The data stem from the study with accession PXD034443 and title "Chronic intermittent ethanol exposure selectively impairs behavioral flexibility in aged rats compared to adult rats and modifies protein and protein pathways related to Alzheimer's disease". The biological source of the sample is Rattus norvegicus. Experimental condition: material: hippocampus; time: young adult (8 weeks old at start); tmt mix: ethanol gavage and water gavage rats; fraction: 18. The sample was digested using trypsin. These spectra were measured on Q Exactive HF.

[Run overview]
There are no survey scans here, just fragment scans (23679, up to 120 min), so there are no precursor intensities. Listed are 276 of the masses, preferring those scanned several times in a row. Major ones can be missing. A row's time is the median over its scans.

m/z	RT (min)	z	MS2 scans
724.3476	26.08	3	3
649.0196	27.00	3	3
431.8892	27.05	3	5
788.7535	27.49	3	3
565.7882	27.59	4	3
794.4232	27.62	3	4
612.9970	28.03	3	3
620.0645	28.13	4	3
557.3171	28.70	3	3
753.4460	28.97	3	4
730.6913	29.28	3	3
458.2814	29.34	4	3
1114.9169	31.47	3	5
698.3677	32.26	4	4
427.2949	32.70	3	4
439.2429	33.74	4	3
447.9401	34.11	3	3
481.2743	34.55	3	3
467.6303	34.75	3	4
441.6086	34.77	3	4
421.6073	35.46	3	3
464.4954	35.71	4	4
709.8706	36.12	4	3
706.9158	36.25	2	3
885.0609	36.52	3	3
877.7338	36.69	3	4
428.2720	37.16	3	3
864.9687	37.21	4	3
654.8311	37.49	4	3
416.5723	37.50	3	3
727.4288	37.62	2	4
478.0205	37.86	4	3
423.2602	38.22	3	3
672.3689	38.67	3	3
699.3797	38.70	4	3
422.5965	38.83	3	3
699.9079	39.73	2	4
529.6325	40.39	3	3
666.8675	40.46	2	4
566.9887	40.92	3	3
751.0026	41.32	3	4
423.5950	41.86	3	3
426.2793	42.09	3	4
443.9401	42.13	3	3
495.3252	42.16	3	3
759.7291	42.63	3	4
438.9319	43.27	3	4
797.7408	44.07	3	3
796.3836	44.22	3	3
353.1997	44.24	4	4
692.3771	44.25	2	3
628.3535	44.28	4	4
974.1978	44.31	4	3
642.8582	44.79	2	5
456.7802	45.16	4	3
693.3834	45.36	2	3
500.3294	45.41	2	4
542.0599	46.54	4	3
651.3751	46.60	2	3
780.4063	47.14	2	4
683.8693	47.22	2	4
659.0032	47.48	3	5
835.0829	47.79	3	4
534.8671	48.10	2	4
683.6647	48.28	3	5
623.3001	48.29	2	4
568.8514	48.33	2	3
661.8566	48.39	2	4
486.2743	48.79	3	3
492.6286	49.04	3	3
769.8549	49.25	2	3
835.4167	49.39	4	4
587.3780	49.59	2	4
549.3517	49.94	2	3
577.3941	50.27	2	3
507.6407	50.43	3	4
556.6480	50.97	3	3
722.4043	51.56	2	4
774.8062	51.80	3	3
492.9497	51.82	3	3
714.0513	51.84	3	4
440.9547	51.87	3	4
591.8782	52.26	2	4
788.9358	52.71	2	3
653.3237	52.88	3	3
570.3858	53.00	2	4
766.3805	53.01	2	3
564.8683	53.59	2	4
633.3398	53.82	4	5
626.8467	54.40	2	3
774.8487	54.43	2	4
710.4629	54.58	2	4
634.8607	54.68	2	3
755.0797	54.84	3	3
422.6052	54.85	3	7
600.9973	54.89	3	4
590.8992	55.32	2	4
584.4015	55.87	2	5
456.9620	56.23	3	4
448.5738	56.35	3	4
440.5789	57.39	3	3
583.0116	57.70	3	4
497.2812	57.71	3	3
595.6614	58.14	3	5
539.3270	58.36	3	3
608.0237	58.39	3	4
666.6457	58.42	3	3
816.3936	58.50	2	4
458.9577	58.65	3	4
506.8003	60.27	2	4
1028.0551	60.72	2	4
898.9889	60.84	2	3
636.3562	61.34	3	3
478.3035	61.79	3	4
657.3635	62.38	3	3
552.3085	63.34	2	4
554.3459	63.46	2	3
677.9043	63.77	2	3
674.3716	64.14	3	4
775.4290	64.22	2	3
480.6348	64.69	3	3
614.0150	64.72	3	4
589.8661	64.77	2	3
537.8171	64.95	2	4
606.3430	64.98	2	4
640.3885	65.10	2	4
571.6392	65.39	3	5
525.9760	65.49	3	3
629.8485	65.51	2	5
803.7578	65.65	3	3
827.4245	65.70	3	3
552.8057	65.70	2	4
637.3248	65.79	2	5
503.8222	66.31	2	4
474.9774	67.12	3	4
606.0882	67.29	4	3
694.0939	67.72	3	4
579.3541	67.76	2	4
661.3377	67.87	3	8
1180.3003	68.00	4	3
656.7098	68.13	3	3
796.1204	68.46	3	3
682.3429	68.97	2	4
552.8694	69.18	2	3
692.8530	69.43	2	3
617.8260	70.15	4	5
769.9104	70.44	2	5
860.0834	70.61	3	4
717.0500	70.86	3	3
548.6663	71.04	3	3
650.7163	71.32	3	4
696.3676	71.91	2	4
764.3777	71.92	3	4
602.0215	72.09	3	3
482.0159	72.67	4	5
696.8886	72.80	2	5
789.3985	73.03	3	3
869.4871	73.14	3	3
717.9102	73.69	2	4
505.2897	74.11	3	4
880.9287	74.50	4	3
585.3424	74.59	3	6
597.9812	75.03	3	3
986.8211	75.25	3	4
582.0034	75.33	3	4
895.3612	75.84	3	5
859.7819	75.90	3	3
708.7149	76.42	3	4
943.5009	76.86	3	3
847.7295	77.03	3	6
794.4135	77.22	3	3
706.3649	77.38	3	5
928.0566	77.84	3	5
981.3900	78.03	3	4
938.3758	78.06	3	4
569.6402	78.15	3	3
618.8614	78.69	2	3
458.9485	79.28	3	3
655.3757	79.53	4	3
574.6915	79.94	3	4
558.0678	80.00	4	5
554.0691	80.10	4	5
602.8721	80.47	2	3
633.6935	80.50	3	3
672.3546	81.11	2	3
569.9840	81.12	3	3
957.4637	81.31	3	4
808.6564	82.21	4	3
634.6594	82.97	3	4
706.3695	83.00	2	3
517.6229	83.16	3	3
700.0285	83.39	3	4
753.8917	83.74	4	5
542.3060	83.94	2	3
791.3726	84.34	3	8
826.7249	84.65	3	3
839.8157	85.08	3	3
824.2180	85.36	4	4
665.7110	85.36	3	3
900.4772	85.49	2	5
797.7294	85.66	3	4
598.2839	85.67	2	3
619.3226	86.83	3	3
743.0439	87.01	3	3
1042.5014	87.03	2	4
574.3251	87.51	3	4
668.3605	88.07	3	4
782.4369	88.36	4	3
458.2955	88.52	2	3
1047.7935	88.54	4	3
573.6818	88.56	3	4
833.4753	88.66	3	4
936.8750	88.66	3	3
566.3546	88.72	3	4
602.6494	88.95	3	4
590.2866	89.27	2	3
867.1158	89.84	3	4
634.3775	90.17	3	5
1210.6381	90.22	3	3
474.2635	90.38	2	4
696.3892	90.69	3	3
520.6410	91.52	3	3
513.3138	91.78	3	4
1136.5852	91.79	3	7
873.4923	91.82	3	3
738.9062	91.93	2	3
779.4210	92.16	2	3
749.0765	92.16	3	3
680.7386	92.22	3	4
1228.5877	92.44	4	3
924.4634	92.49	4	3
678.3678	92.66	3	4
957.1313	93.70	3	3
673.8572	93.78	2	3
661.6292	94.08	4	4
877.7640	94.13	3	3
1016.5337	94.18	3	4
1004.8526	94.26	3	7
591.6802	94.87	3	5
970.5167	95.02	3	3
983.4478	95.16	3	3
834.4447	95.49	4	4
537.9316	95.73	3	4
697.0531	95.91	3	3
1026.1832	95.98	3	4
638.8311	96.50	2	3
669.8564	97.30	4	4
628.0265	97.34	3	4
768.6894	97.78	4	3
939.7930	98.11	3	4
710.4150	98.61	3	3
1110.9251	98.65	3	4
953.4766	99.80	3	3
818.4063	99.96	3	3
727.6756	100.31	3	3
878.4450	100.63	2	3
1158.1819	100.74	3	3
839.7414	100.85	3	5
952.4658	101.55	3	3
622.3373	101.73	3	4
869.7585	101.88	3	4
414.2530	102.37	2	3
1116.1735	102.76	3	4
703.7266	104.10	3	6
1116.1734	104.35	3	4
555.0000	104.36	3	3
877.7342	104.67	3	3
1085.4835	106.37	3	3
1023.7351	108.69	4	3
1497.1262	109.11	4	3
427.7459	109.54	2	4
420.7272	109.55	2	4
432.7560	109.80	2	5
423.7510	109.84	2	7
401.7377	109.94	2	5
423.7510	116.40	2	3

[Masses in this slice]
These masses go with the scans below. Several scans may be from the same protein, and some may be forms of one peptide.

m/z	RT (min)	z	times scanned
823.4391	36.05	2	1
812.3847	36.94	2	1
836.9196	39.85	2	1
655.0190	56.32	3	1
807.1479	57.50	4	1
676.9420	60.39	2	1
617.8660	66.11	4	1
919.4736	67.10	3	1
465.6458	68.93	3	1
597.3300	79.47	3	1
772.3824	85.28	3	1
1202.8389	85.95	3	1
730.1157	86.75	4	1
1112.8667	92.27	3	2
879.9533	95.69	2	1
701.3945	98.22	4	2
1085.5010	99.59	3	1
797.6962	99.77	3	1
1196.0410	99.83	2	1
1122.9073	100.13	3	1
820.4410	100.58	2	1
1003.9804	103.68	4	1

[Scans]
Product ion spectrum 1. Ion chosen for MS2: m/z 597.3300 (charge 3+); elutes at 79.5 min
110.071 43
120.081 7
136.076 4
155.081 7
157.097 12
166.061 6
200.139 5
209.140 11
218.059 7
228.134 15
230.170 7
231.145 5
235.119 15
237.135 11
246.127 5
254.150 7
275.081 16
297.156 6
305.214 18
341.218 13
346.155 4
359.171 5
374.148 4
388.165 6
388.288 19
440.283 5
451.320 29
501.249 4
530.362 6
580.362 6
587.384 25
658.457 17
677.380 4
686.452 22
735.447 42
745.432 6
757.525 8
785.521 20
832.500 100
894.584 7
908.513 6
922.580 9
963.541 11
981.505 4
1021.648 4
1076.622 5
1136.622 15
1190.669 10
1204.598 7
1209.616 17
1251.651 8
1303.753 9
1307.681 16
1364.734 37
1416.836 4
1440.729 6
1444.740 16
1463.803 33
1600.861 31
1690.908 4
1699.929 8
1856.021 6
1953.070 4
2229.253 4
Possible peptides:
#1 VGGC(cam)LLNLMPHFK(tmtpro) 0.99
From: Rho guanine nucleotide exchange factor 6 (Arhgef6, Q5XXR3)
What each peak is: H immonium (110.071), F immonium (120.081), b2 (157.097), int. GGC(cam) (275.081), tag ion (305.214), int. LLN (341.218), a4 (346.155), b4 (374.148), int. GGC(cam)L (388.165), y1 (451.320), int. C(cam)LLN (501.249), y3 (735.447), y4 (832.500), y5 (963.541), y6 (1076.622), y7 (1190.669), y8 (1303.753), y9 (1416.836), y12 (1690.908)

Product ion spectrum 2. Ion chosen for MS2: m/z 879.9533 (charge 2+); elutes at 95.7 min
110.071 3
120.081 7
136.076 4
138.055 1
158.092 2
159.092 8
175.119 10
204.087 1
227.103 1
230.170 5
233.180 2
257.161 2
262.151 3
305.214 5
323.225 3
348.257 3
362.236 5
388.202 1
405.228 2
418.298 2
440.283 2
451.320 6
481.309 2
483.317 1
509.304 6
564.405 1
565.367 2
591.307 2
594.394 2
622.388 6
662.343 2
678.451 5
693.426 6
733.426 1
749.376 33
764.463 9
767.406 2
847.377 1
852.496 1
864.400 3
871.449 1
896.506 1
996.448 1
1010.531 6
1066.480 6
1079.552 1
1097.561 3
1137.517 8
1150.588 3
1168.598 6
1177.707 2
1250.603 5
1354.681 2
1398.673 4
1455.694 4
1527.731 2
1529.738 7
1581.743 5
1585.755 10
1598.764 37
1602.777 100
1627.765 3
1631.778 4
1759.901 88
Possible peptides:
#1 (tmtpro)-GFLAAMDSAWMVR 0.99
From: F-actin monooxygenase (Mical3, A0A8I6A4K7)
What each peak is: F immonium (120.081), y1-NH3 (158.092), W immonium (159.092), y1 (175.119), y2-NH3 (257.161), tag ion (305.214), b1 (362.236), y3-NH3 (388.202), y3 (405.228), a2 (481.309), b2 (509.304), y4 (591.307), a3 (594.394), b3 (622.388), y5 (662.343), b4 (693.426), y6 (749.376), b5 (764.463), y7-NH3 (847.377), y7 (864.400), b7 (1010.531), y9 (1066.480), b8-H2O (1079.552), b8 (1097.561), y10 (1137.517), b9-H2O (1150.588), b9 (1168.598), y11 (1250.603), b10 (1354.681)

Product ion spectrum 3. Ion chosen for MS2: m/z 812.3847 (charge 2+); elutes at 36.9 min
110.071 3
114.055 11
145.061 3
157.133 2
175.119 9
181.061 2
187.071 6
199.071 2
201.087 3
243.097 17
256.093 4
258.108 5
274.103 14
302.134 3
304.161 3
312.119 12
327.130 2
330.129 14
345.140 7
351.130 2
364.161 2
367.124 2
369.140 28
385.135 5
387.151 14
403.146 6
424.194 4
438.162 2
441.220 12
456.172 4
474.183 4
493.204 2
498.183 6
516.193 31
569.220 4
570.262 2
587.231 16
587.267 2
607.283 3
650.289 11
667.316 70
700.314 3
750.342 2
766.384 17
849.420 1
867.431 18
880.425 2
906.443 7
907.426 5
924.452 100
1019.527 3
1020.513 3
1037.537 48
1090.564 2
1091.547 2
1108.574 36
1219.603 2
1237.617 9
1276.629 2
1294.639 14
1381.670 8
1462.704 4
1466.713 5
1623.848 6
Possible peptides:
#1 (ac)-AESGEALGTVPEHER 0.99
From: Exocyst complex component 6 (Exoc6, O54923)
What each peak is: H immonium (110.071), b1 (114.055), int. SG (145.061), y1 (175.119), int. GE (187.071), int. EA (201.087), b2 (243.097), int. ESG-H2O (256.093), int. GEA (258.108), int. ESG (274.103), a3 (302.134), y2 (304.161), b3-H2O (312.119), b3 (330.129), int. SGEA (345.140), int. PEH (364.161), b4-H2O (369.140), b4 (387.151), int. ESGE (403.146), y3-NH3 (424.194), y3 (441.220), int. PEHE (493.204), b5-H2O (498.183), b5 (516.193), b6-H2O (569.220), y4 (570.262), b6 (587.231), y5-NH3 (650.289), y5 (667.316), b7 (700.314), y6 (766.384), y7-H2O (849.420), y7 (867.431), y8-H2O (906.443), y8-NH3 (907.426), y8 (924.452), y9-H2O (1019.527), y9-NH3 (1020.513), y9 (1037.537), y10-H2O (1090.564), y10-NH3 (1091.547), y10 (1108.574), y11-H2O (1219.603), y11 (1237.617), y12-H2O (1276.629), y12 (1294.639), y13 (1381.670)

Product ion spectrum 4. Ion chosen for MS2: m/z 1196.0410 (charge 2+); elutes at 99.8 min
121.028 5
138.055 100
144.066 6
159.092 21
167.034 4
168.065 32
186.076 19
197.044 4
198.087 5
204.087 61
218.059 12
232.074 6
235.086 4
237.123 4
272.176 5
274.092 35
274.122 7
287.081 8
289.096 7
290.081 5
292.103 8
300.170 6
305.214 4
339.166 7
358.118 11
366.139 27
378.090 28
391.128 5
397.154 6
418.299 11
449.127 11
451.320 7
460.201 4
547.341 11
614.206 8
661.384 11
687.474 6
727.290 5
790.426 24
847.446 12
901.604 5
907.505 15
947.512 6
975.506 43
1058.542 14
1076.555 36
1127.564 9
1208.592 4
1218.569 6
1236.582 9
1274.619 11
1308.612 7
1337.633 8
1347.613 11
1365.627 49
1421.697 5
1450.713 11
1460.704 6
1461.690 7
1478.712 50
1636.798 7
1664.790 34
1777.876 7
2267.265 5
Possible peptides:
#1 (tmtpro)-LENEGQTC(cam)ELWLC(cam)GC(cam)AF 0.99
From: Ganglioside-induced differentiation-associated protein 1-like 1 (Gdap1l1, B4F774)
What each peak is: W immonium (159.092), int. C(cam)G (218.059), int. C(cam)A (232.074), y2 (237.123), int. LW-CO (272.176), int. LC(cam) (274.122), int. GC(cam)A (289.096), int. C(cam)E (290.081), int. LW (300.170), tag ion (305.214), int. C(cam)GC(cam) (378.090), int. TC(cam)E (391.128), y3 (397.154), b1 (418.299), int. C(cam)GC(cam)A (449.127), int. WLC(cam) (460.201), b2 (547.341), y5 (614.206), b3 (661.384), y6 (727.290), b4 (790.426), b5 (847.446), a6 (947.512), b6 (975.506), b7-H2O (1058.542), b7 (1076.555), a8 (1208.592), b8-H2O (1218.569), b8 (1236.582), a9 (1337.633), b9-H2O (1347.613), b9 (1365.627), a10 (1450.713), b10-H2O (1460.704), b10-NH3 (1461.690), b10 (1478.712), a11 (1636.798), b11 (1664.790), b12 (1777.876)

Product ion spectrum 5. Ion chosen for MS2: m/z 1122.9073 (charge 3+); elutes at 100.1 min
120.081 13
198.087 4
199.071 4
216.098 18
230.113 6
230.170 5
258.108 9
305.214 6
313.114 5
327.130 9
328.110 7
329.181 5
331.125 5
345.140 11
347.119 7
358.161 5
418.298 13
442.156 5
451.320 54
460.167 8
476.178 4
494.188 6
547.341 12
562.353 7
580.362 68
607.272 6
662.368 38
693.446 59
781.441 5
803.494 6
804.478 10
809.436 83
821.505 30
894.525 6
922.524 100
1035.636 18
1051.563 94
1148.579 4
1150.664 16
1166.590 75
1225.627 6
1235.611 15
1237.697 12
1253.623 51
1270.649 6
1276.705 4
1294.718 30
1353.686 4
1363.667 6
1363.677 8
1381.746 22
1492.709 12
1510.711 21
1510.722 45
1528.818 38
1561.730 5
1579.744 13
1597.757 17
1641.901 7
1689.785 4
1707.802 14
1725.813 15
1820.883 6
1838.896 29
Possible peptides:
#1 (tmtpro)-LEDFLEDSQESQIFSGSDITQLEK(tmtpro) 0.99
From: Dystonin (Dst, A0A8I5ZQD4)
What each peak is: F immonium (120.081), int. SQ-H2O (198.087), int. SQ (216.098), int. TQ (230.113), int. QE (258.108), tag ion (305.214), int. DSQ-H2O (313.114), int. SQE-H2O (327.130), int. SQI (329.181), int. DSQ (331.125), int. SQE (345.140), int. SGSD (347.119), int. LED (358.161), b1 (418.298), y1 (451.320), int. EDSQ (460.167), b2 (547.341), y2-H2O (562.353), y2 (580.362), b3 (662.368), y3 (693.446), a4 (781.441), y4-H2O (803.494), y4-NH3 (804.478), b4 (809.436), y4 (821.505), a5 (894.525), b5 (922.524), y6 (1035.636), b6 (1051.563), b7-H2O (1148.579), y7 (1150.664), b7 (1166.590), a8 (1225.627), b8-H2O (1235.611), y8 (1237.697), b8 (1253.623), y20-H2O++ (1270.649), y9-H2O (1276.705), y9 (1294.718), b9-H2O (1363.667), y10 (1381.746), b10-H2O (1492.709), b10 (1510.722), y11 (1528.818), b11-H2O (1579.744), b11 (1597.757), y12 (1641.901), b12-H2O (1707.802), b12 (1725.813), b13-H2O (1820.883), b13 (1838.896)

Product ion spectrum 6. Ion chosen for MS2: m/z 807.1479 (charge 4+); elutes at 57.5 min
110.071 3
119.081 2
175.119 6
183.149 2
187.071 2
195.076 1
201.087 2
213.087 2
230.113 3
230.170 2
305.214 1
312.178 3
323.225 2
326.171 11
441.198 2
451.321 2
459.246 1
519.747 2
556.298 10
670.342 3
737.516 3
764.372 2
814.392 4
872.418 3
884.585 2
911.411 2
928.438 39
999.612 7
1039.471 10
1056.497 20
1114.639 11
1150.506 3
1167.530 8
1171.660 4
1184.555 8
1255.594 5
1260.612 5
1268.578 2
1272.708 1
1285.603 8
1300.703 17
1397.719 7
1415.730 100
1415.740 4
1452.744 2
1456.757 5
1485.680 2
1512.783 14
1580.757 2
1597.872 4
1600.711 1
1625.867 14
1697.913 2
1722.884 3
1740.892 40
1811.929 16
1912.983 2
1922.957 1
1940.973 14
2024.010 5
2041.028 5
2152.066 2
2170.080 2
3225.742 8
Possible peptides:
#1 (tmtpro)-K(tmtpro)FDDGEDPLDAETQQGGGSNPFHR 0.99
From: DnaJ homolog subfamily C member 3 (Dnajc3, Q9R0T3)
What each peak is: H immonium (110.071), y1 (175.119), int. GE (187.071), int. AE (201.087), int. DP (213.087), int. TQ (230.113), tag ion (305.214), y2 (312.178), int. DPL (326.171), int. DPLD (441.198), y3 (459.246), y10-H2O++ (519.747), y4 (556.298), y5 (670.342), b1 (737.516), y7 (814.392), b2 (884.585), y9-NH3 (911.411), y9 (928.438), b3 (999.612), y10-NH3 (1039.471), y10 (1056.497), b4 (1114.639), y11-NH3 (1167.530), b5 (1171.660), y11 (1184.555), y12-NH3 (1268.578), a6 (1272.708), y12 (1285.603), b6 (1300.703), b7-H2O (1397.719), b7 (1415.730), y14 (1485.680), b8 (1512.783), a9 (1597.872), y15 (1600.711), b9 (1625.867), b10-H2O (1722.884), b10 (1740.892), b11 (1811.929), a12 (1912.983), b12-H2O (1922.957), b12 (1940.973), b13-H2O (2024.010), b14-H2O (2152.066), b14 (2170.080)

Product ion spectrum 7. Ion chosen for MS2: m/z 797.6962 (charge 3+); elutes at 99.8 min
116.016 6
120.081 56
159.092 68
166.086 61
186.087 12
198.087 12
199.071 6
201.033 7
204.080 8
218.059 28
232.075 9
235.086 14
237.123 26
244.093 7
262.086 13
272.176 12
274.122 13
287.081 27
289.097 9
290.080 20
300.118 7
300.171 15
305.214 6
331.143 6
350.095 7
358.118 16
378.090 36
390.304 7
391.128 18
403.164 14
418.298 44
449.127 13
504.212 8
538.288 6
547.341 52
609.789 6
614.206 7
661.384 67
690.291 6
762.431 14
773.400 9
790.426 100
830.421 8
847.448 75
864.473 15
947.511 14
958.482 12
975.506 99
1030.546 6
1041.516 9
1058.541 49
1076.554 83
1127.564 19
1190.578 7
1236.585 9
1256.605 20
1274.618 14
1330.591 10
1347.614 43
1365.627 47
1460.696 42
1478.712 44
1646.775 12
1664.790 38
Same neutral mass as scan 4, at another charge and at about the same time. The peaks in common include that scan's b6, b7, b8, b9, b10, b11, y2 and y5.
Possible peptides:
#1 (tmtpro)-LENEGQTC(cam)ELWLC(cam)GC(cam)AF 0.99
From: Ganglioside-induced differentiation-associated protein 1-like 1 (Gdap1l1, B4F774)
What each peak is: F immonium (120.081), W immonium (159.092), y1 (166.086), int. GQ (186.087), int. C(cam)A-CO (204.080), int. C(cam)G (218.059), int. C(cam)A (232.075), y2 (237.123), int. EN (244.093), int. TC(cam) (262.086), int. LW-CO (272.176), int. LC(cam) (274.122), int. GC(cam)A (289.097), int. C(cam)E (290.080), int. LW (300.171), tag ion (305.214), int. LC(cam)G (331.143), int. C(cam)GC(cam) (378.090), a1 (390.304), int. TC(cam)E (391.128), int. C(cam)EL (403.164), b1 (418.298), int. C(cam)GC(cam)A (449.127), int. TC(cam)EL (504.212), b2 (547.341), y5 (614.206), b3 (661.384), a4 (762.431), b4-NH3 (773.400), b4 (790.426), b5-NH3 (830.421), b5 (847.448), a6 (947.511), b6-NH3 (958.482), b6 (975.506), b7-H2O (1058.541), b7 (1076.554), b8 (1236.585), b9-H2O (1347.614), b9 (1365.627), b10-H2O (1460.696), b10 (1478.712), b11-H2O (1646.775), b11 (1664.790)

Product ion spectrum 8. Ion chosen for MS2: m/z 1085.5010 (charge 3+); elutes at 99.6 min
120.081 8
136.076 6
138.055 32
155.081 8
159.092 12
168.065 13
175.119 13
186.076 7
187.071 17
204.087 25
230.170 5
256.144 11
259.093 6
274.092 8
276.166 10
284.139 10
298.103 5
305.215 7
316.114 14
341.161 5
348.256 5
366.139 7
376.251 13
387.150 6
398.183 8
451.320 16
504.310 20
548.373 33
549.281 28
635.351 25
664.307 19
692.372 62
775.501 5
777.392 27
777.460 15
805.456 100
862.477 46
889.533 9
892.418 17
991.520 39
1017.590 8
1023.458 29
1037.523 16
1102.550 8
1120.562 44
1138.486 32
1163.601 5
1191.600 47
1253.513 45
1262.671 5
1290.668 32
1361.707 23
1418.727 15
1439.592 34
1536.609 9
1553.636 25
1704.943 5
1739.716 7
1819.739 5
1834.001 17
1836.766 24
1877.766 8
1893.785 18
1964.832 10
Possible peptides:
#1 (tmtpro)-AQMGIGEEAVAGPWNWDDMDIDC(cam)LTR 0.99
From: Trophinin (AABR07037520.1, M0R5Z6)
What each peak is: int. GP (155.081), W immonium (159.092), y1 (175.119), int. GE (187.071), int. PW-CO (256.144), int. EE (259.093), y2 (276.166), int. PW (284.139), int. GEE-H2O (298.103), tag ion (305.215), int. GEE (316.114), int. GPW (341.161), a1 (348.256), b1 (376.251), int. GEEA (387.150), int. PWN (398.183), b2 (504.310), y4 (549.281), b3 (635.351), y5 (664.307), b4 (692.372), y6 (777.392), a5 (777.460), b5 (805.456), b6 (862.477), y7 (892.418), b7 (991.520), y8 (1023.458), b8-H2O (1102.550), b8 (1120.562), y9 (1138.486), a9 (1163.601), b9 (1191.600), y10 (1253.513), a10 (1262.671), b10 (1290.668), b11 (1361.707), b12 (1418.727), y11 (1439.592), y12-NH3 (1536.609), y12 (1553.636), y13 (1739.716), y14-NH3 (1819.739), y14 (1836.766), y15 (1893.785), y16 (1964.832)

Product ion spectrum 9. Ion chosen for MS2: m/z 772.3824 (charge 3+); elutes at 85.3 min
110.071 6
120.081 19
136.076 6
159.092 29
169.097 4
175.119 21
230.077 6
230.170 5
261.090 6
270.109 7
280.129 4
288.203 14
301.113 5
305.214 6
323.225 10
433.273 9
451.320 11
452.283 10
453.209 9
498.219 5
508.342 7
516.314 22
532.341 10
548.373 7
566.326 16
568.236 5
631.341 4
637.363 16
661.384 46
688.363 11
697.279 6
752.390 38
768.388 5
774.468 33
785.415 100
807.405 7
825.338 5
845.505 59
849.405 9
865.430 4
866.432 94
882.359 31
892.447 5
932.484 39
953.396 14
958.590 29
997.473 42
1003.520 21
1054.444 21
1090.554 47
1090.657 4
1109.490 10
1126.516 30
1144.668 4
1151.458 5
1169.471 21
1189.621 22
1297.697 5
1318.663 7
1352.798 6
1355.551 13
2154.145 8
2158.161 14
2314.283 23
Possible peptides:
#1 (tmtpro)-FNADNMEVSAFPGDVEIR 0.99
From: Xylulose kinase (Xylb, Q3MIF4)
What each peak is: F immonium (120.081), y1 (175.119), int. DN (230.077), int. ME (261.090), int. PGD (270.109), y2 (288.203), int. NAD (301.113), tag ion (305.214), b1 (452.283), int. PGDVE (498.219), y4 (516.314), b2 (566.326), y5 (631.341), b3 (637.363), y6 (688.363), b4 (752.390), y7-NH3 (768.388), y7 (785.415), b5-NH3 (849.405), b5 (866.432), y8 (932.484), b6 (997.473), y9 (1003.520), y10 (1090.554), b7-NH3 (1109.490), b7 (1126.516), y11 (1189.621), y12 (1318.663)

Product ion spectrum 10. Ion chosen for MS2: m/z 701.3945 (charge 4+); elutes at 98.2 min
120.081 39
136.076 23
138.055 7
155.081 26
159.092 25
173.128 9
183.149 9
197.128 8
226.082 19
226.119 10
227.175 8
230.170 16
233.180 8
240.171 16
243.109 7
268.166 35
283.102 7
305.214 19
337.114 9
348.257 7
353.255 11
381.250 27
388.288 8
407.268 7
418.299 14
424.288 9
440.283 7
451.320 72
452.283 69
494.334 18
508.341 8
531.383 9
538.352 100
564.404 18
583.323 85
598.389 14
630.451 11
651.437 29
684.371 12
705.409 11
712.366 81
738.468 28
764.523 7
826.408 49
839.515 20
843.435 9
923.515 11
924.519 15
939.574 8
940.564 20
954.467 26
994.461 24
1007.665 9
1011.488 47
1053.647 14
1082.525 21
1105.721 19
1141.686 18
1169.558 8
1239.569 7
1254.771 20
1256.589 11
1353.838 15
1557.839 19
Possible peptides:
#1 (tmtpro)-FMENQGASSPGILILTTSLSK(tmtpro) 0.99
From: Rho guanine nucleotide exchange factor 6 (Arhgef6, Q5XXR3)
What each peak is: F immonium (120.081), int. PG (155.081), int. IL (227.175), int. NQ (243.109), int. PGI (268.166), tag ion (305.214), int. PGIL (381.250), a1 (424.288), y1 (451.320), b1 (452.283), int. PGILI (494.334), y2 (538.352), b2 (583.323), y3 (651.437), a3 (684.371), b3 (712.366), y4 (738.468), b4 (826.408), y5 (839.515), y6 (940.564), b5 (954.467), b6-NH3 (994.461), b6 (1011.488), y7 (1053.647), b7 (1082.525), b8 (1169.558), b9-NH3 (1239.569), b9 (1256.589)

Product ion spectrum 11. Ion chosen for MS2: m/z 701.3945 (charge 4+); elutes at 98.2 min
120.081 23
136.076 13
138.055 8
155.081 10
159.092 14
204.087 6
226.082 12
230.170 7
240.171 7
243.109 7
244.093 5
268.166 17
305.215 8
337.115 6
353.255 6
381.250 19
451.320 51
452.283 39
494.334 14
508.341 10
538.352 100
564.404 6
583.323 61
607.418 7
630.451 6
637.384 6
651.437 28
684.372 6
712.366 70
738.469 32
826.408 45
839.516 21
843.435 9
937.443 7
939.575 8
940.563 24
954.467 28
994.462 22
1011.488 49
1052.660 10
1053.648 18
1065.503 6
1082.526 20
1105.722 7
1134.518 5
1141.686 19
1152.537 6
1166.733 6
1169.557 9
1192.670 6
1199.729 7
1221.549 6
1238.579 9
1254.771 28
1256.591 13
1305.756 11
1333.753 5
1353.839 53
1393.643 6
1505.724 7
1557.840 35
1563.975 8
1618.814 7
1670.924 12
The same precursor as scan 10 and at about the same time. Shared peaks include that scan's b9, y1, y2, y3, y4, y5, y6 and y7.
Possible peptides:
#1 (tmtpro)-FMENQGASSPGILILTTSLSK(tmtpro) 0.99
From: Rho guanine nucleotide exchange factor 6 (Arhgef6, Q5XXR3)
What each peak is: F immonium (120.081), int. PG (155.081), int. EN-H2O (226.082), int. NQ (243.109), int. EN (244.093), int. PGI (268.166), tag ion (305.215), int. PGIL (381.250), y1 (451.320), b1 (452.283), int. PGILI (494.334), y2 (538.352), b2 (583.323), int. PGILIL (607.418), y3 (651.437), a3 (684.372), b3 (712.366), y4 (738.469), b4 (826.408), y5 (839.516), b5-NH3 (937.443), y6 (940.563), b5 (954.467), b6-NH3 (994.462), b6 (1011.488), y7 (1053.648), b7-NH3 (1065.503), b7 (1082.526), b8-NH3 (1152.537), y8 (1166.733), b8 (1169.557), b9-H2O (1238.579), b9 (1256.591), b11-NH3 (1393.643), b13-H2O (1618.814)

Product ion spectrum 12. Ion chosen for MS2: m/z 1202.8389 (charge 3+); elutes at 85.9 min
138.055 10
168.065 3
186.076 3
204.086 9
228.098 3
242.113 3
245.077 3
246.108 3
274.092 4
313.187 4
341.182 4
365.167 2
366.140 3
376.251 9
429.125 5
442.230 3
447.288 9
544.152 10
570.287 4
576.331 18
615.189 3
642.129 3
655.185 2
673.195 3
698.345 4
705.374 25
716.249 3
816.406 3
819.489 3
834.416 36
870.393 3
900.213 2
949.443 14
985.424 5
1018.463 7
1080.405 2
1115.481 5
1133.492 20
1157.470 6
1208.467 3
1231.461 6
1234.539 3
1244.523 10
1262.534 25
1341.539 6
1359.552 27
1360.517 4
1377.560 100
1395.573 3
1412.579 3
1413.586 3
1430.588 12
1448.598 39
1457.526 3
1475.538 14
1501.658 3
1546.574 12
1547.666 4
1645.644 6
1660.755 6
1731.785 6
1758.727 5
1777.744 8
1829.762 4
Possible peptides:
#1 (tmtpro)-AAEEEDS(ph)DEDAVLAPSGVTGAGAGDDGDGQATGST 0.98
From: Ran-binding protein 3 (Ranbp3, A0A8I5ZVI9)
What each peak is: int. PSG (242.113), int. ED (245.077), y3-H2O (246.108), int. PSGV (341.182), y4 (365.167), b1 (376.251), int. PSGVT (442.230), b2 (447.288), b3 (576.331), b4 (705.374), b5-H2O (816.406), b5 (834.416), b6 (949.443), b7-H3PO4 (1018.463), y12 (1080.405), b8-H3PO4 (1133.492), y14 (1208.467), b8 (1231.461), b9-H3PO4 (1262.534), b9 (1360.517), b10-H3PO4 (1377.560), b11-H3PO4 (1448.598), b10-H2O (1457.526), b10 (1475.538), b11 (1546.574), b12-H3PO4 (1547.666), b12 (1645.644), b13-H3PO4 (1660.755), b14-H3PO4 (1731.785), b13 (1758.727), y21 (1777.744), b14 (1829.762)

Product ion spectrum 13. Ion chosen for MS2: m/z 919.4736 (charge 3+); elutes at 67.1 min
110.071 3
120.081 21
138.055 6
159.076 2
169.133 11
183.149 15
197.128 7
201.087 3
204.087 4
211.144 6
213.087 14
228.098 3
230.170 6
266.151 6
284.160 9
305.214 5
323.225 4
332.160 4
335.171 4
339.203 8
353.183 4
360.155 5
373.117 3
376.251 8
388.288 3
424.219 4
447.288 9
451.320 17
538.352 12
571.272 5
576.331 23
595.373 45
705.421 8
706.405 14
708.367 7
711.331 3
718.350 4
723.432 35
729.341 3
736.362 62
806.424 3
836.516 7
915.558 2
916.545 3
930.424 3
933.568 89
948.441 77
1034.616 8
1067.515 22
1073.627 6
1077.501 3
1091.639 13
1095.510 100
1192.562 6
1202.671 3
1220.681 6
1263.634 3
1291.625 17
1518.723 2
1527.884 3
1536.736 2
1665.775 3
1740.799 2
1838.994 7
Possible peptides:
#1 (tmtpro)-AAEC(cam)PDFPVSSAEGTPIQGSK(tmtpro) 0.99
From: Dystonin (Dst, A0A8I5ZQD4)
What each peak is: F immonium (120.081), int. SA (159.076), int. PV-CO (169.133), int. PI-CO (183.149), int. PV (197.128), int. AE (201.087), int. PI (211.144), int. PD (213.087), int. PVS-H2O (266.151), int. PVS (284.160), tag ion (305.214), int. PIQ (339.203), int. PDF (360.155), int. C(cam)PD (373.117), b1 (376.251), b2 (447.288), y1 (451.320), y2 (538.352), int. PVSSAE (571.272), b3 (576.331), y3 (595.373), y4-H2O (705.421), y4-NH3 (706.405), a4 (708.367), b4-H2O (718.350), y4 (723.432), b4 (736.362), y5 (836.516), y6-H2O (915.558), y6-NH3 (916.545), b6-H2O (930.424), y6 (933.568), b6 (948.441), y7 (1034.616), a7 (1067.515), y8-H2O (1073.627), b7-H2O (1077.501), y8 (1091.639), b7 (1095.510), b8 (1192.562), y9-H2O (1202.671), y9 (1220.681), a9 (1263.634), b9 (1291.625), b12-H2O (1518.723), b12 (1536.736), b13 (1665.775)

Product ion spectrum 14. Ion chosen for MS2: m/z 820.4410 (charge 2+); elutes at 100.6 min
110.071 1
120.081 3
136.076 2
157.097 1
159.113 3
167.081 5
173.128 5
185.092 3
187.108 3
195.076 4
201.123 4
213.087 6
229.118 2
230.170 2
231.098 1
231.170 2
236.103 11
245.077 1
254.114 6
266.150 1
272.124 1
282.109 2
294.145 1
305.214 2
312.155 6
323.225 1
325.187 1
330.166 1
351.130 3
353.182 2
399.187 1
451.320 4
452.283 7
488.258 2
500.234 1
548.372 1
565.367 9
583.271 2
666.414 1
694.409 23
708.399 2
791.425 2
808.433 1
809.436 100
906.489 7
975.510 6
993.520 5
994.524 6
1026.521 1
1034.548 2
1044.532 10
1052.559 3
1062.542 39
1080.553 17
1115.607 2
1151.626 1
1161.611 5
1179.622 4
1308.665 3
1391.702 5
Possible peptides:
#1 (tmtpro)-FLEDPSSVETVI 0.99
From: ATP-binding cassette sub-family A member 7 (Abca7, Q7TNJ2)
What each peak is: F immonium (120.081), int. PS-CO (157.097), int. SV-CO (159.113), int. PS-H2O (167.081), int. TV-CO (173.128), int. PS (185.092), int. SV (187.108), int. TV (201.123), int. DP (213.087), int. VE (229.118), int. ET (231.098), y2 (231.170), int. ED (245.077), int. PSS-H2O (254.114), int. PSS (272.124), tag ion (305.214), int. VET-H2O (312.155), int. VET (330.166), b1 (452.283), int. PSSVE (500.234), b2 (565.367), a3 (666.414), b3 (694.409), b4-H2O (791.425), b4 (809.436), b5 (906.489), b6-H2O (975.510), b6 (993.520), b6 isotope (994.524), a7 (1052.559), b7-H2O (1062.542), b7 (1080.553), a8 (1151.626), b8-H2O (1161.611), b8 (1179.622), b9 (1308.665), b10-H2O (1391.702)

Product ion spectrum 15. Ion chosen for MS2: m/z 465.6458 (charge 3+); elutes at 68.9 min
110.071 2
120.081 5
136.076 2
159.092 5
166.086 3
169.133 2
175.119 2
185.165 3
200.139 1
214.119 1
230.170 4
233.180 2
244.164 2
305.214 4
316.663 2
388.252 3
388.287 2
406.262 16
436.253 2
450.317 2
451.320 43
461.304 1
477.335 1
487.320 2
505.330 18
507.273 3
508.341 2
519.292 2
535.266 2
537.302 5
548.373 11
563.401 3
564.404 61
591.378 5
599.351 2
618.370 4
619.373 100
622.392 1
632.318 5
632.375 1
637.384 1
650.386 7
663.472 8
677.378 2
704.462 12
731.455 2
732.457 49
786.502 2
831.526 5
Possible peptides:
#1 (tmtpro)-TVNLVLK(tmtpro) 0.98
From: Dystonin (Dst, A0A8I5ZQD4)
What each peak is: int. VN (214.119), tag ion (305.214), b1 (406.262), y1 (451.320), a2 (477.335), b2-H2O (487.320), b2 (505.330), y2 (564.404), a3 (591.378), b3 (619.373), y3 (663.472), a4 (704.462), b4 (732.457), b5 (831.526)

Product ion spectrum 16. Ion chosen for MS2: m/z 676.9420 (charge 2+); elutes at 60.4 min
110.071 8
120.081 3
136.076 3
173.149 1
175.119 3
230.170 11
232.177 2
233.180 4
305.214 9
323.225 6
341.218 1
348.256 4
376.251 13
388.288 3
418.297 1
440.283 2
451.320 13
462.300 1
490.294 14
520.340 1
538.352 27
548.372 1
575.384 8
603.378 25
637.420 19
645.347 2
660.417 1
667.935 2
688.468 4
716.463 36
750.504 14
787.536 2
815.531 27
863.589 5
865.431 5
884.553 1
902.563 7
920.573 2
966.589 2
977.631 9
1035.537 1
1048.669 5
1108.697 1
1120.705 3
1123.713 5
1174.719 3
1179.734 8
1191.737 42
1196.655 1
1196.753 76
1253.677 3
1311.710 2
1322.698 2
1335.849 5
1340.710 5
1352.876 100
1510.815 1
Possible peptides:
#1 (tmtpro)-ANLLVSK(tmtpro) 0.99
From: Dystonin (Dst, A0A8I5ZQD4)
What each peak is: tag ion (305.214), int. NLL (341.218), a1 (348.256), b1 (376.251), int. NLLV (440.283), y1 (451.320), a2 (462.300), b2 (490.294), y2-H2O (520.340), y2 (538.352), a3 (575.384), b3 (603.378), y3 (637.420), precursor-H2O++ (667.935), a4 (688.468), b4 (716.463), y4 (750.504), a5 (787.536), b5 (815.531), y5 (863.589), b6-H2O (884.553), b6 (902.563), y6 (977.631), precursor (1352.876)

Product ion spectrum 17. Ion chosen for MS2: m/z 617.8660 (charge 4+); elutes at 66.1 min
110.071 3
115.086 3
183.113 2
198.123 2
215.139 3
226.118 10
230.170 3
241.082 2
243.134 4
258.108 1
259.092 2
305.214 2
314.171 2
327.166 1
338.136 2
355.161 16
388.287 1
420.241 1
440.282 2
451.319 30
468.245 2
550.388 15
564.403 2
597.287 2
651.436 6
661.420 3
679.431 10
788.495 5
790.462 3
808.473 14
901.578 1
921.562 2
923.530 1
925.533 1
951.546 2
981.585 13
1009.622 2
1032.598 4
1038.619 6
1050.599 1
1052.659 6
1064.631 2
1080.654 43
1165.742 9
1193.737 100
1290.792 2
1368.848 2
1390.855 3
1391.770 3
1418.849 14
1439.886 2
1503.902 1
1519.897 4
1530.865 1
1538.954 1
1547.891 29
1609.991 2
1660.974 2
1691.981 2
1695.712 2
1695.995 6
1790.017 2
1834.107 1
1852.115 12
Possible peptides:
#1 (tmtpro)-DK(tmtpro)EVIPQEIEEVK(tmtpro) 0.99
From: Dystonin (Dst, A0A8I5ZQD4)
What each peak is: int. PQ-CO (198.123), int. EI-CO (215.139), int. PQ (226.118), int. EE-H2O (241.082), int. EI (243.134), int. QE (258.108), int. EE (259.092), tag ion (305.214), int. PQE (355.161), b1 (420.241), y1 (451.319), int. IPQE (468.245), y2 (550.388), int. PQEIE (597.287), y3-H2O (661.420), y3 (679.431), y4-H2O (790.462), y4 (808.473), y5 (921.562), b3 (981.585), y6-H2O (1032.598), y6 (1050.599), a4 (1052.659), b4 (1080.654), a5 (1165.742), b5 (1193.737), b6 (1290.792), a7 (1390.855), b7 (1418.849), a8 (1519.897), b8-NH3 (1530.865), b8 (1547.891), b9 (1660.974), b10 (1790.017)

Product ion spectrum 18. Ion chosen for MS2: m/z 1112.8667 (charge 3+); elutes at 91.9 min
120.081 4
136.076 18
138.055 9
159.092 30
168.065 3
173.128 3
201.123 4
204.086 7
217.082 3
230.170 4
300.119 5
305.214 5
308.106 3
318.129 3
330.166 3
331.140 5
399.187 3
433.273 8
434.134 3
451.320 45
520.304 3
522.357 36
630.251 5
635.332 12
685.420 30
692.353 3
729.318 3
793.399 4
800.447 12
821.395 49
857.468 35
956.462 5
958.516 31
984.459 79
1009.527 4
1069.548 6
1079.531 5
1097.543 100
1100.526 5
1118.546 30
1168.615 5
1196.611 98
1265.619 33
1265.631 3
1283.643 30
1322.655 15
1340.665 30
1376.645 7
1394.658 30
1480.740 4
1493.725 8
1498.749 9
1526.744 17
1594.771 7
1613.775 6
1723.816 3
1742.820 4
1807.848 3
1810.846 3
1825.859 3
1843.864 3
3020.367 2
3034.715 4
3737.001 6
Possible peptides:
#1 (tmtpro)-QSDGEYLVSGWSETVEFC(cam)TGDYAK(tmtpro) 0.99
From: Phytanoyl-CoA hydroxylase-interacting protein (Phyhip, Q568Z9)
What each peak is: F immonium (120.081), Y immonium (136.076), W immonium (159.092), int. TV-CO (173.128), int. TV (201.123), int. SE (217.082), int. SET-H2O (300.119), tag ion (305.214), int. FC(cam) (308.106), int. SET (318.129), int. ETV (330.166), int. SGW (331.140), b1 (433.273), int. C(cam)TGD (434.134), y1 (451.320), b2 (520.304), y2 (522.357), b3 (635.332), y3 (685.420), b4 (692.353), a5 (793.399), y4 (800.447), b5 (821.395), y5 (857.468), a6 (956.462), y6 (958.516), b6 (984.459), a7 (1069.548), b7-H2O (1079.531), b7 (1097.543), y7-H2O (1100.526), y7 (1118.546), a8 (1168.615), b8 (1196.611), y8 (1265.619), b9-H2O (1265.631), b9 (1283.643), b10-H2O (1322.655), b10 (1340.665), y9-H2O (1376.645), y9 (1394.658), y10 (1493.725), a11 (1498.749), b11 (1526.744), y11 (1594.771), b12 (1613.775), y12 (1723.816), b13 (1742.820), y13 (1810.846), b14-H2O (1825.859), b14 (1843.864)

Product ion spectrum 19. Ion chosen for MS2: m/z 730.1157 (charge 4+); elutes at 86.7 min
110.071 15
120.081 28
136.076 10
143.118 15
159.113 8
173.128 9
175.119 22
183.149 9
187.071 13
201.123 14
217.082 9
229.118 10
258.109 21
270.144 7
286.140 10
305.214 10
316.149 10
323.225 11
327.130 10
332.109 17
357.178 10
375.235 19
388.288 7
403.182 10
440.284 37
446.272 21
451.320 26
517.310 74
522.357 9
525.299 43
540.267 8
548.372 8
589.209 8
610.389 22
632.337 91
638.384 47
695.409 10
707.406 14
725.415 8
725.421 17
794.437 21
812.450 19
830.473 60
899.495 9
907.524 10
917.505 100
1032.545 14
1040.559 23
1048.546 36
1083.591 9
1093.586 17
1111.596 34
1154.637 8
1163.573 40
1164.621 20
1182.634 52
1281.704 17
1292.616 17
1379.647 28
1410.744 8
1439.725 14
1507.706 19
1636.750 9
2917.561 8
Possible peptides:
#1 (tmtpro)-YGISSLDAAVEGASEDMSVVDAASLR 0.99
From: Mitochondrial fission factor (Mff, A0A0G2K2M2)
What each peak is: Y immonium (136.076), int. IS-CO (173.128), y1 (175.119), int. DA (187.071), int. IS (201.123), int. SE (217.082), int. LD (229.118), int. DAA (258.109), int. VEG (286.140), tag ion (305.214), int. SLD (316.149), int. SED (332.109), int. DAAV (357.178), y3 (375.235), int. SSLD (403.182), a1 (440.284), y4 (446.272), y5 (517.310), b2 (525.299), a3 (610.389), y6 (632.337), b3 (638.384), b4-H2O (707.406), b4 (725.415), b5-H2O (794.437), b5 (812.450), y8 (830.473), y9-H2O (899.495), b6-H2O (907.524), y9 (917.505), b7 (1040.559), y10 (1048.546), b8-H2O (1093.586), b8 (1111.596), a9 (1154.637), y11 (1163.573), b9-H2O (1164.621), b9 (1182.634), b10 (1281.704), y12 (1292.616), y13 (1379.647), b11 (1410.744), y15 (1507.706), y16 (1636.750)

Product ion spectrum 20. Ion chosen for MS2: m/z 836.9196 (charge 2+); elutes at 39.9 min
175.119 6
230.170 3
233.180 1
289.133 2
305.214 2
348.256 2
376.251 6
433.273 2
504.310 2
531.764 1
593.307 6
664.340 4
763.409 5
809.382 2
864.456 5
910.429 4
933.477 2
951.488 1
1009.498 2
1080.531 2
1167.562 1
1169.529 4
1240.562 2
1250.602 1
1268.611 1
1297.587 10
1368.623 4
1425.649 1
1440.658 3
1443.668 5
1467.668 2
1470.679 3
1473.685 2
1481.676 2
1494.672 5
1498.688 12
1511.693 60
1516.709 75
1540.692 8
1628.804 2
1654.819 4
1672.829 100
Possible peptides:
#1 (tmtpro)-AGAC(cam)VTSESTVMR 0.99
From: Selenoprotein O (Selenoo, B2GVA1)
What each peak is: y1 (175.119), y2-NH3 (289.133), tag ion (305.214), a1 (348.256), b1 (376.251), b2 (433.273), b3 (504.310), y5 (593.307), b4 (664.340), b5 (763.409), y7 (809.382), b6 (864.456), y8 (910.429), b7-H2O (933.477), b7 (951.488), y9 (1009.498), b8 (1080.531), b9 (1167.562), y10 (1169.529), y11 (1240.562), b10-H2O (1250.602), b10 (1268.611), y12 (1297.587), precursor (1672.829)

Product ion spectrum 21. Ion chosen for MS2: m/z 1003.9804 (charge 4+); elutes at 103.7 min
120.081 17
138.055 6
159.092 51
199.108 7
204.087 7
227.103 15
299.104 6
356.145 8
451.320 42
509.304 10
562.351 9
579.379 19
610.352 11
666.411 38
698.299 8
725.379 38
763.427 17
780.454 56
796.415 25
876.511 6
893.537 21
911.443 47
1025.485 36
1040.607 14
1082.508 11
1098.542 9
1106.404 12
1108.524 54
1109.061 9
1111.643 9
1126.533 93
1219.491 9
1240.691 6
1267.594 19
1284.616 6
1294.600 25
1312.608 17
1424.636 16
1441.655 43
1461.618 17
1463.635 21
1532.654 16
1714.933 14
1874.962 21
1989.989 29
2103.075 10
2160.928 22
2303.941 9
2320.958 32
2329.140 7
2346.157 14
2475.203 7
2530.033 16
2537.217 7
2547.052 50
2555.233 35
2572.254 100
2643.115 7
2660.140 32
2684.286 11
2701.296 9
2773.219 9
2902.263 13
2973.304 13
Possible peptides: unknown

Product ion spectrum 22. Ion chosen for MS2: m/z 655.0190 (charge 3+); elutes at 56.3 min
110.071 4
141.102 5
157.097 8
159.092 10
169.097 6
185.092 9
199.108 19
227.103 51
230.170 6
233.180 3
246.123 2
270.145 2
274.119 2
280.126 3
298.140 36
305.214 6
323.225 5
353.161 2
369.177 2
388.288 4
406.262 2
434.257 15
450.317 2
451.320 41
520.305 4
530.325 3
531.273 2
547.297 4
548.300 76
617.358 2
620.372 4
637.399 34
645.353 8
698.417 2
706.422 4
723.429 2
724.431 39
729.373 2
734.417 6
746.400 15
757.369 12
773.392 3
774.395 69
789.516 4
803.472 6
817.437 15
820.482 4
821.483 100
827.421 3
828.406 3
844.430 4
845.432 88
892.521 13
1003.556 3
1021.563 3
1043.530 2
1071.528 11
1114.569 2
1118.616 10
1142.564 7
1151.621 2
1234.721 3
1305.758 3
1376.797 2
Possible peptides:
#1 (tmtpro)-ENPEAPEAPSWK(tmtpro) 0.99
From: Dystonin (Dst, A0A8I5ZQD4)
What each peak is: int. AP-CO (141.102), int. PS-CO (157.097), W immonium (159.092), int. AP (169.097), int. PS (185.092), int. PE-CO (199.108), int. PE (227.103), int. SW-CO (246.123), int. SW (274.119), int. PEA (298.140), tag ion (305.214), int. APEA (369.177), a1 (406.262), b1 (434.257), y1 (451.320), a2 (520.305), b2-NH3 (531.273), b2 (548.300), a3 (617.358), y2-NH3 (620.372), y2 (637.399), b3 (645.353), y3-H2O (706.422), y3 (724.431), a4 (746.400), b4-NH3 (757.369), b4 (774.395), y4-H2O (803.472), a5 (817.437), y4 (821.483), b5-H2O (827.421), b5-NH3 (828.406), b5 (845.432), y5 (892.521), y6-H2O (1003.556), y6 (1021.563), a7 (1043.530), b7 (1071.528), a8 (1114.569), y7 (1118.616), b8 (1142.564)

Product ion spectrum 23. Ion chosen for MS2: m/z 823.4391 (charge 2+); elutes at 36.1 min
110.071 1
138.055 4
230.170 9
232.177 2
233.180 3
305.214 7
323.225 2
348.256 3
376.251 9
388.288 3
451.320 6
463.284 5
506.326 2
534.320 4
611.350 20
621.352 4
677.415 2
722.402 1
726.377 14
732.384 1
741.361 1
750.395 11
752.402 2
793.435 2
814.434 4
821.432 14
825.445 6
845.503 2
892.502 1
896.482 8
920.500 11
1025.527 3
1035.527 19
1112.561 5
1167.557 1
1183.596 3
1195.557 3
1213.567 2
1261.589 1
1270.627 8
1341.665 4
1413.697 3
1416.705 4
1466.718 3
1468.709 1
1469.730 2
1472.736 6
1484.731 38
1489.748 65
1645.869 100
Possible peptides:
#1 (tmtpro)-ASASEAVDC(cam)K(tmtpro) 0.99
From: Neuropilin and tolloid-like protein 1 (Neto1, D4AAD6)
What each peak is: tag ion (305.214), a1 (348.256), b1 (376.251), y1 (451.320), b2 (463.284), a3 (506.326), b3 (534.320), y2 (611.350), b4 (621.352), a5 (722.402), y3 (726.377), b5-H2O (732.384), b5 (750.395), a6 (793.435), precursor-H2O++ (814.434), b6 (821.432), y4 (825.445), a7 (892.502), y5 (896.482), b7 (920.500), y6 (1025.527), b8 (1035.527), y7 (1112.561), a9 (1167.557), y8 (1183.596), b9 (1195.557), y9 (1270.627), precursor (1645.869)

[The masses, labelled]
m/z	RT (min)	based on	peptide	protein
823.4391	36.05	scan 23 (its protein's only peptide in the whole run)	(tmtpro)-ASASEAVDC(cam)K(tmtpro)	Neto1 (rests on one peptide)
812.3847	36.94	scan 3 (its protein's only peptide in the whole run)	(ac)-AESGEALGTVPEHER	Exoc6 (rests on one peptide)
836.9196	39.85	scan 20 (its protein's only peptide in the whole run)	(tmtpro)-AGAC(cam)VTSESTVMR	Selenoo (rests on one peptide)
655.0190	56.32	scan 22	(tmtpro)-ENPEAPEAPSWK(tmtpro)	Dst
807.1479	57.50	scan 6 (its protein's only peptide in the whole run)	(tmtpro)-K(tmtpro)FDDGEDPLDAETQQGGGSNPFHR	Dnajc3 (rests on one peptide)
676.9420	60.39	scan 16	(tmtpro)-ANLLVSK(tmtpro)	Dst
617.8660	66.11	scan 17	(tmtpro)-DK(tmtpro)EVIPQEIEEVK(tmtpro)	Dst
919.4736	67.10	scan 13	(tmtpro)-AAEC(cam)PDFPVSSAEGTPIQGSK(tmtpro)	Dst
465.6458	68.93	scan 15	(tmtpro)-TVNLVLK(tmtpro)	Dst
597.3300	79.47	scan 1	VGGC(cam)LLNLMPHFK(tmtpro)	Arhgef6
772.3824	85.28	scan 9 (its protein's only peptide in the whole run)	(tmtpro)-FNADNMEVSAFPGDVEIR	Xylb (rests on one peptide)
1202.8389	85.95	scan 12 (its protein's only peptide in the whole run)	(tmtpro)-AAEEEDS(ph)DEDAVLAPSGVTGAGAGDDGDGQATGST	Ranbp3 (rests on one peptide)
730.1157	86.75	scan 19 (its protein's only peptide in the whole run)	(tmtpro)-YGISSLDAAVEGASEDMSVVDAASLR	Mff (rests on one peptide)
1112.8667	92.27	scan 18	(tmtpro)-QSDGEYLVSGWSETVEFC(cam)TGDYAK(tmtpro)	Phyhip
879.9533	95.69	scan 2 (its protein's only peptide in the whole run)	(tmtpro)-GFLAAMDSAWMVR	Mical3 (rests on one peptide)
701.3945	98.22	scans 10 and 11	(tmtpro)-FMENQGASSPGILILTTSLSK(tmtpro)	Arhgef6
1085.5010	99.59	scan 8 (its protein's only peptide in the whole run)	(tmtpro)-AQMGIGEEAVAGPWNWDDMDIDC(cam)LTR	Trophinin (M0R5Z6) (rests on one peptide)
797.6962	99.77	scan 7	(tmtpro)-LENEGQTC(cam)ELWLC(cam)GC(cam)AF	Gdap1l1
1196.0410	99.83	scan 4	(tmtpro)-LENEGQTC(cam)ELWLC(cam)GC(cam)AF	Gdap1l1
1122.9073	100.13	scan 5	(tmtpro)-LEDFLEDSQESQIFSGSDITQLEK(tmtpro)	Dst
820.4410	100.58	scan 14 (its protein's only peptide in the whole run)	(tmtpro)-FLEDPSSVETVI	Abca7 (rests on one peptide)
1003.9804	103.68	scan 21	no label	-

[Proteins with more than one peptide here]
- Scans 1, 10 and 11: 2 peptides of Rho guanine nucleotide exchange factor 6 (Arhgef6, Q5XXR3). These scans cover residues 316-328 and 355-375 of its 772 residues.
- Scans 5, 13, 15, 16, 17 and 22: 6 peptides of Dystonin (Dst, A0A8I5ZQD4). These scans cover residues 1193-1216, 1350-1356, 4678-4689, 7151-7163, 7238-7244 and 7561-7581 of its 7701 residues.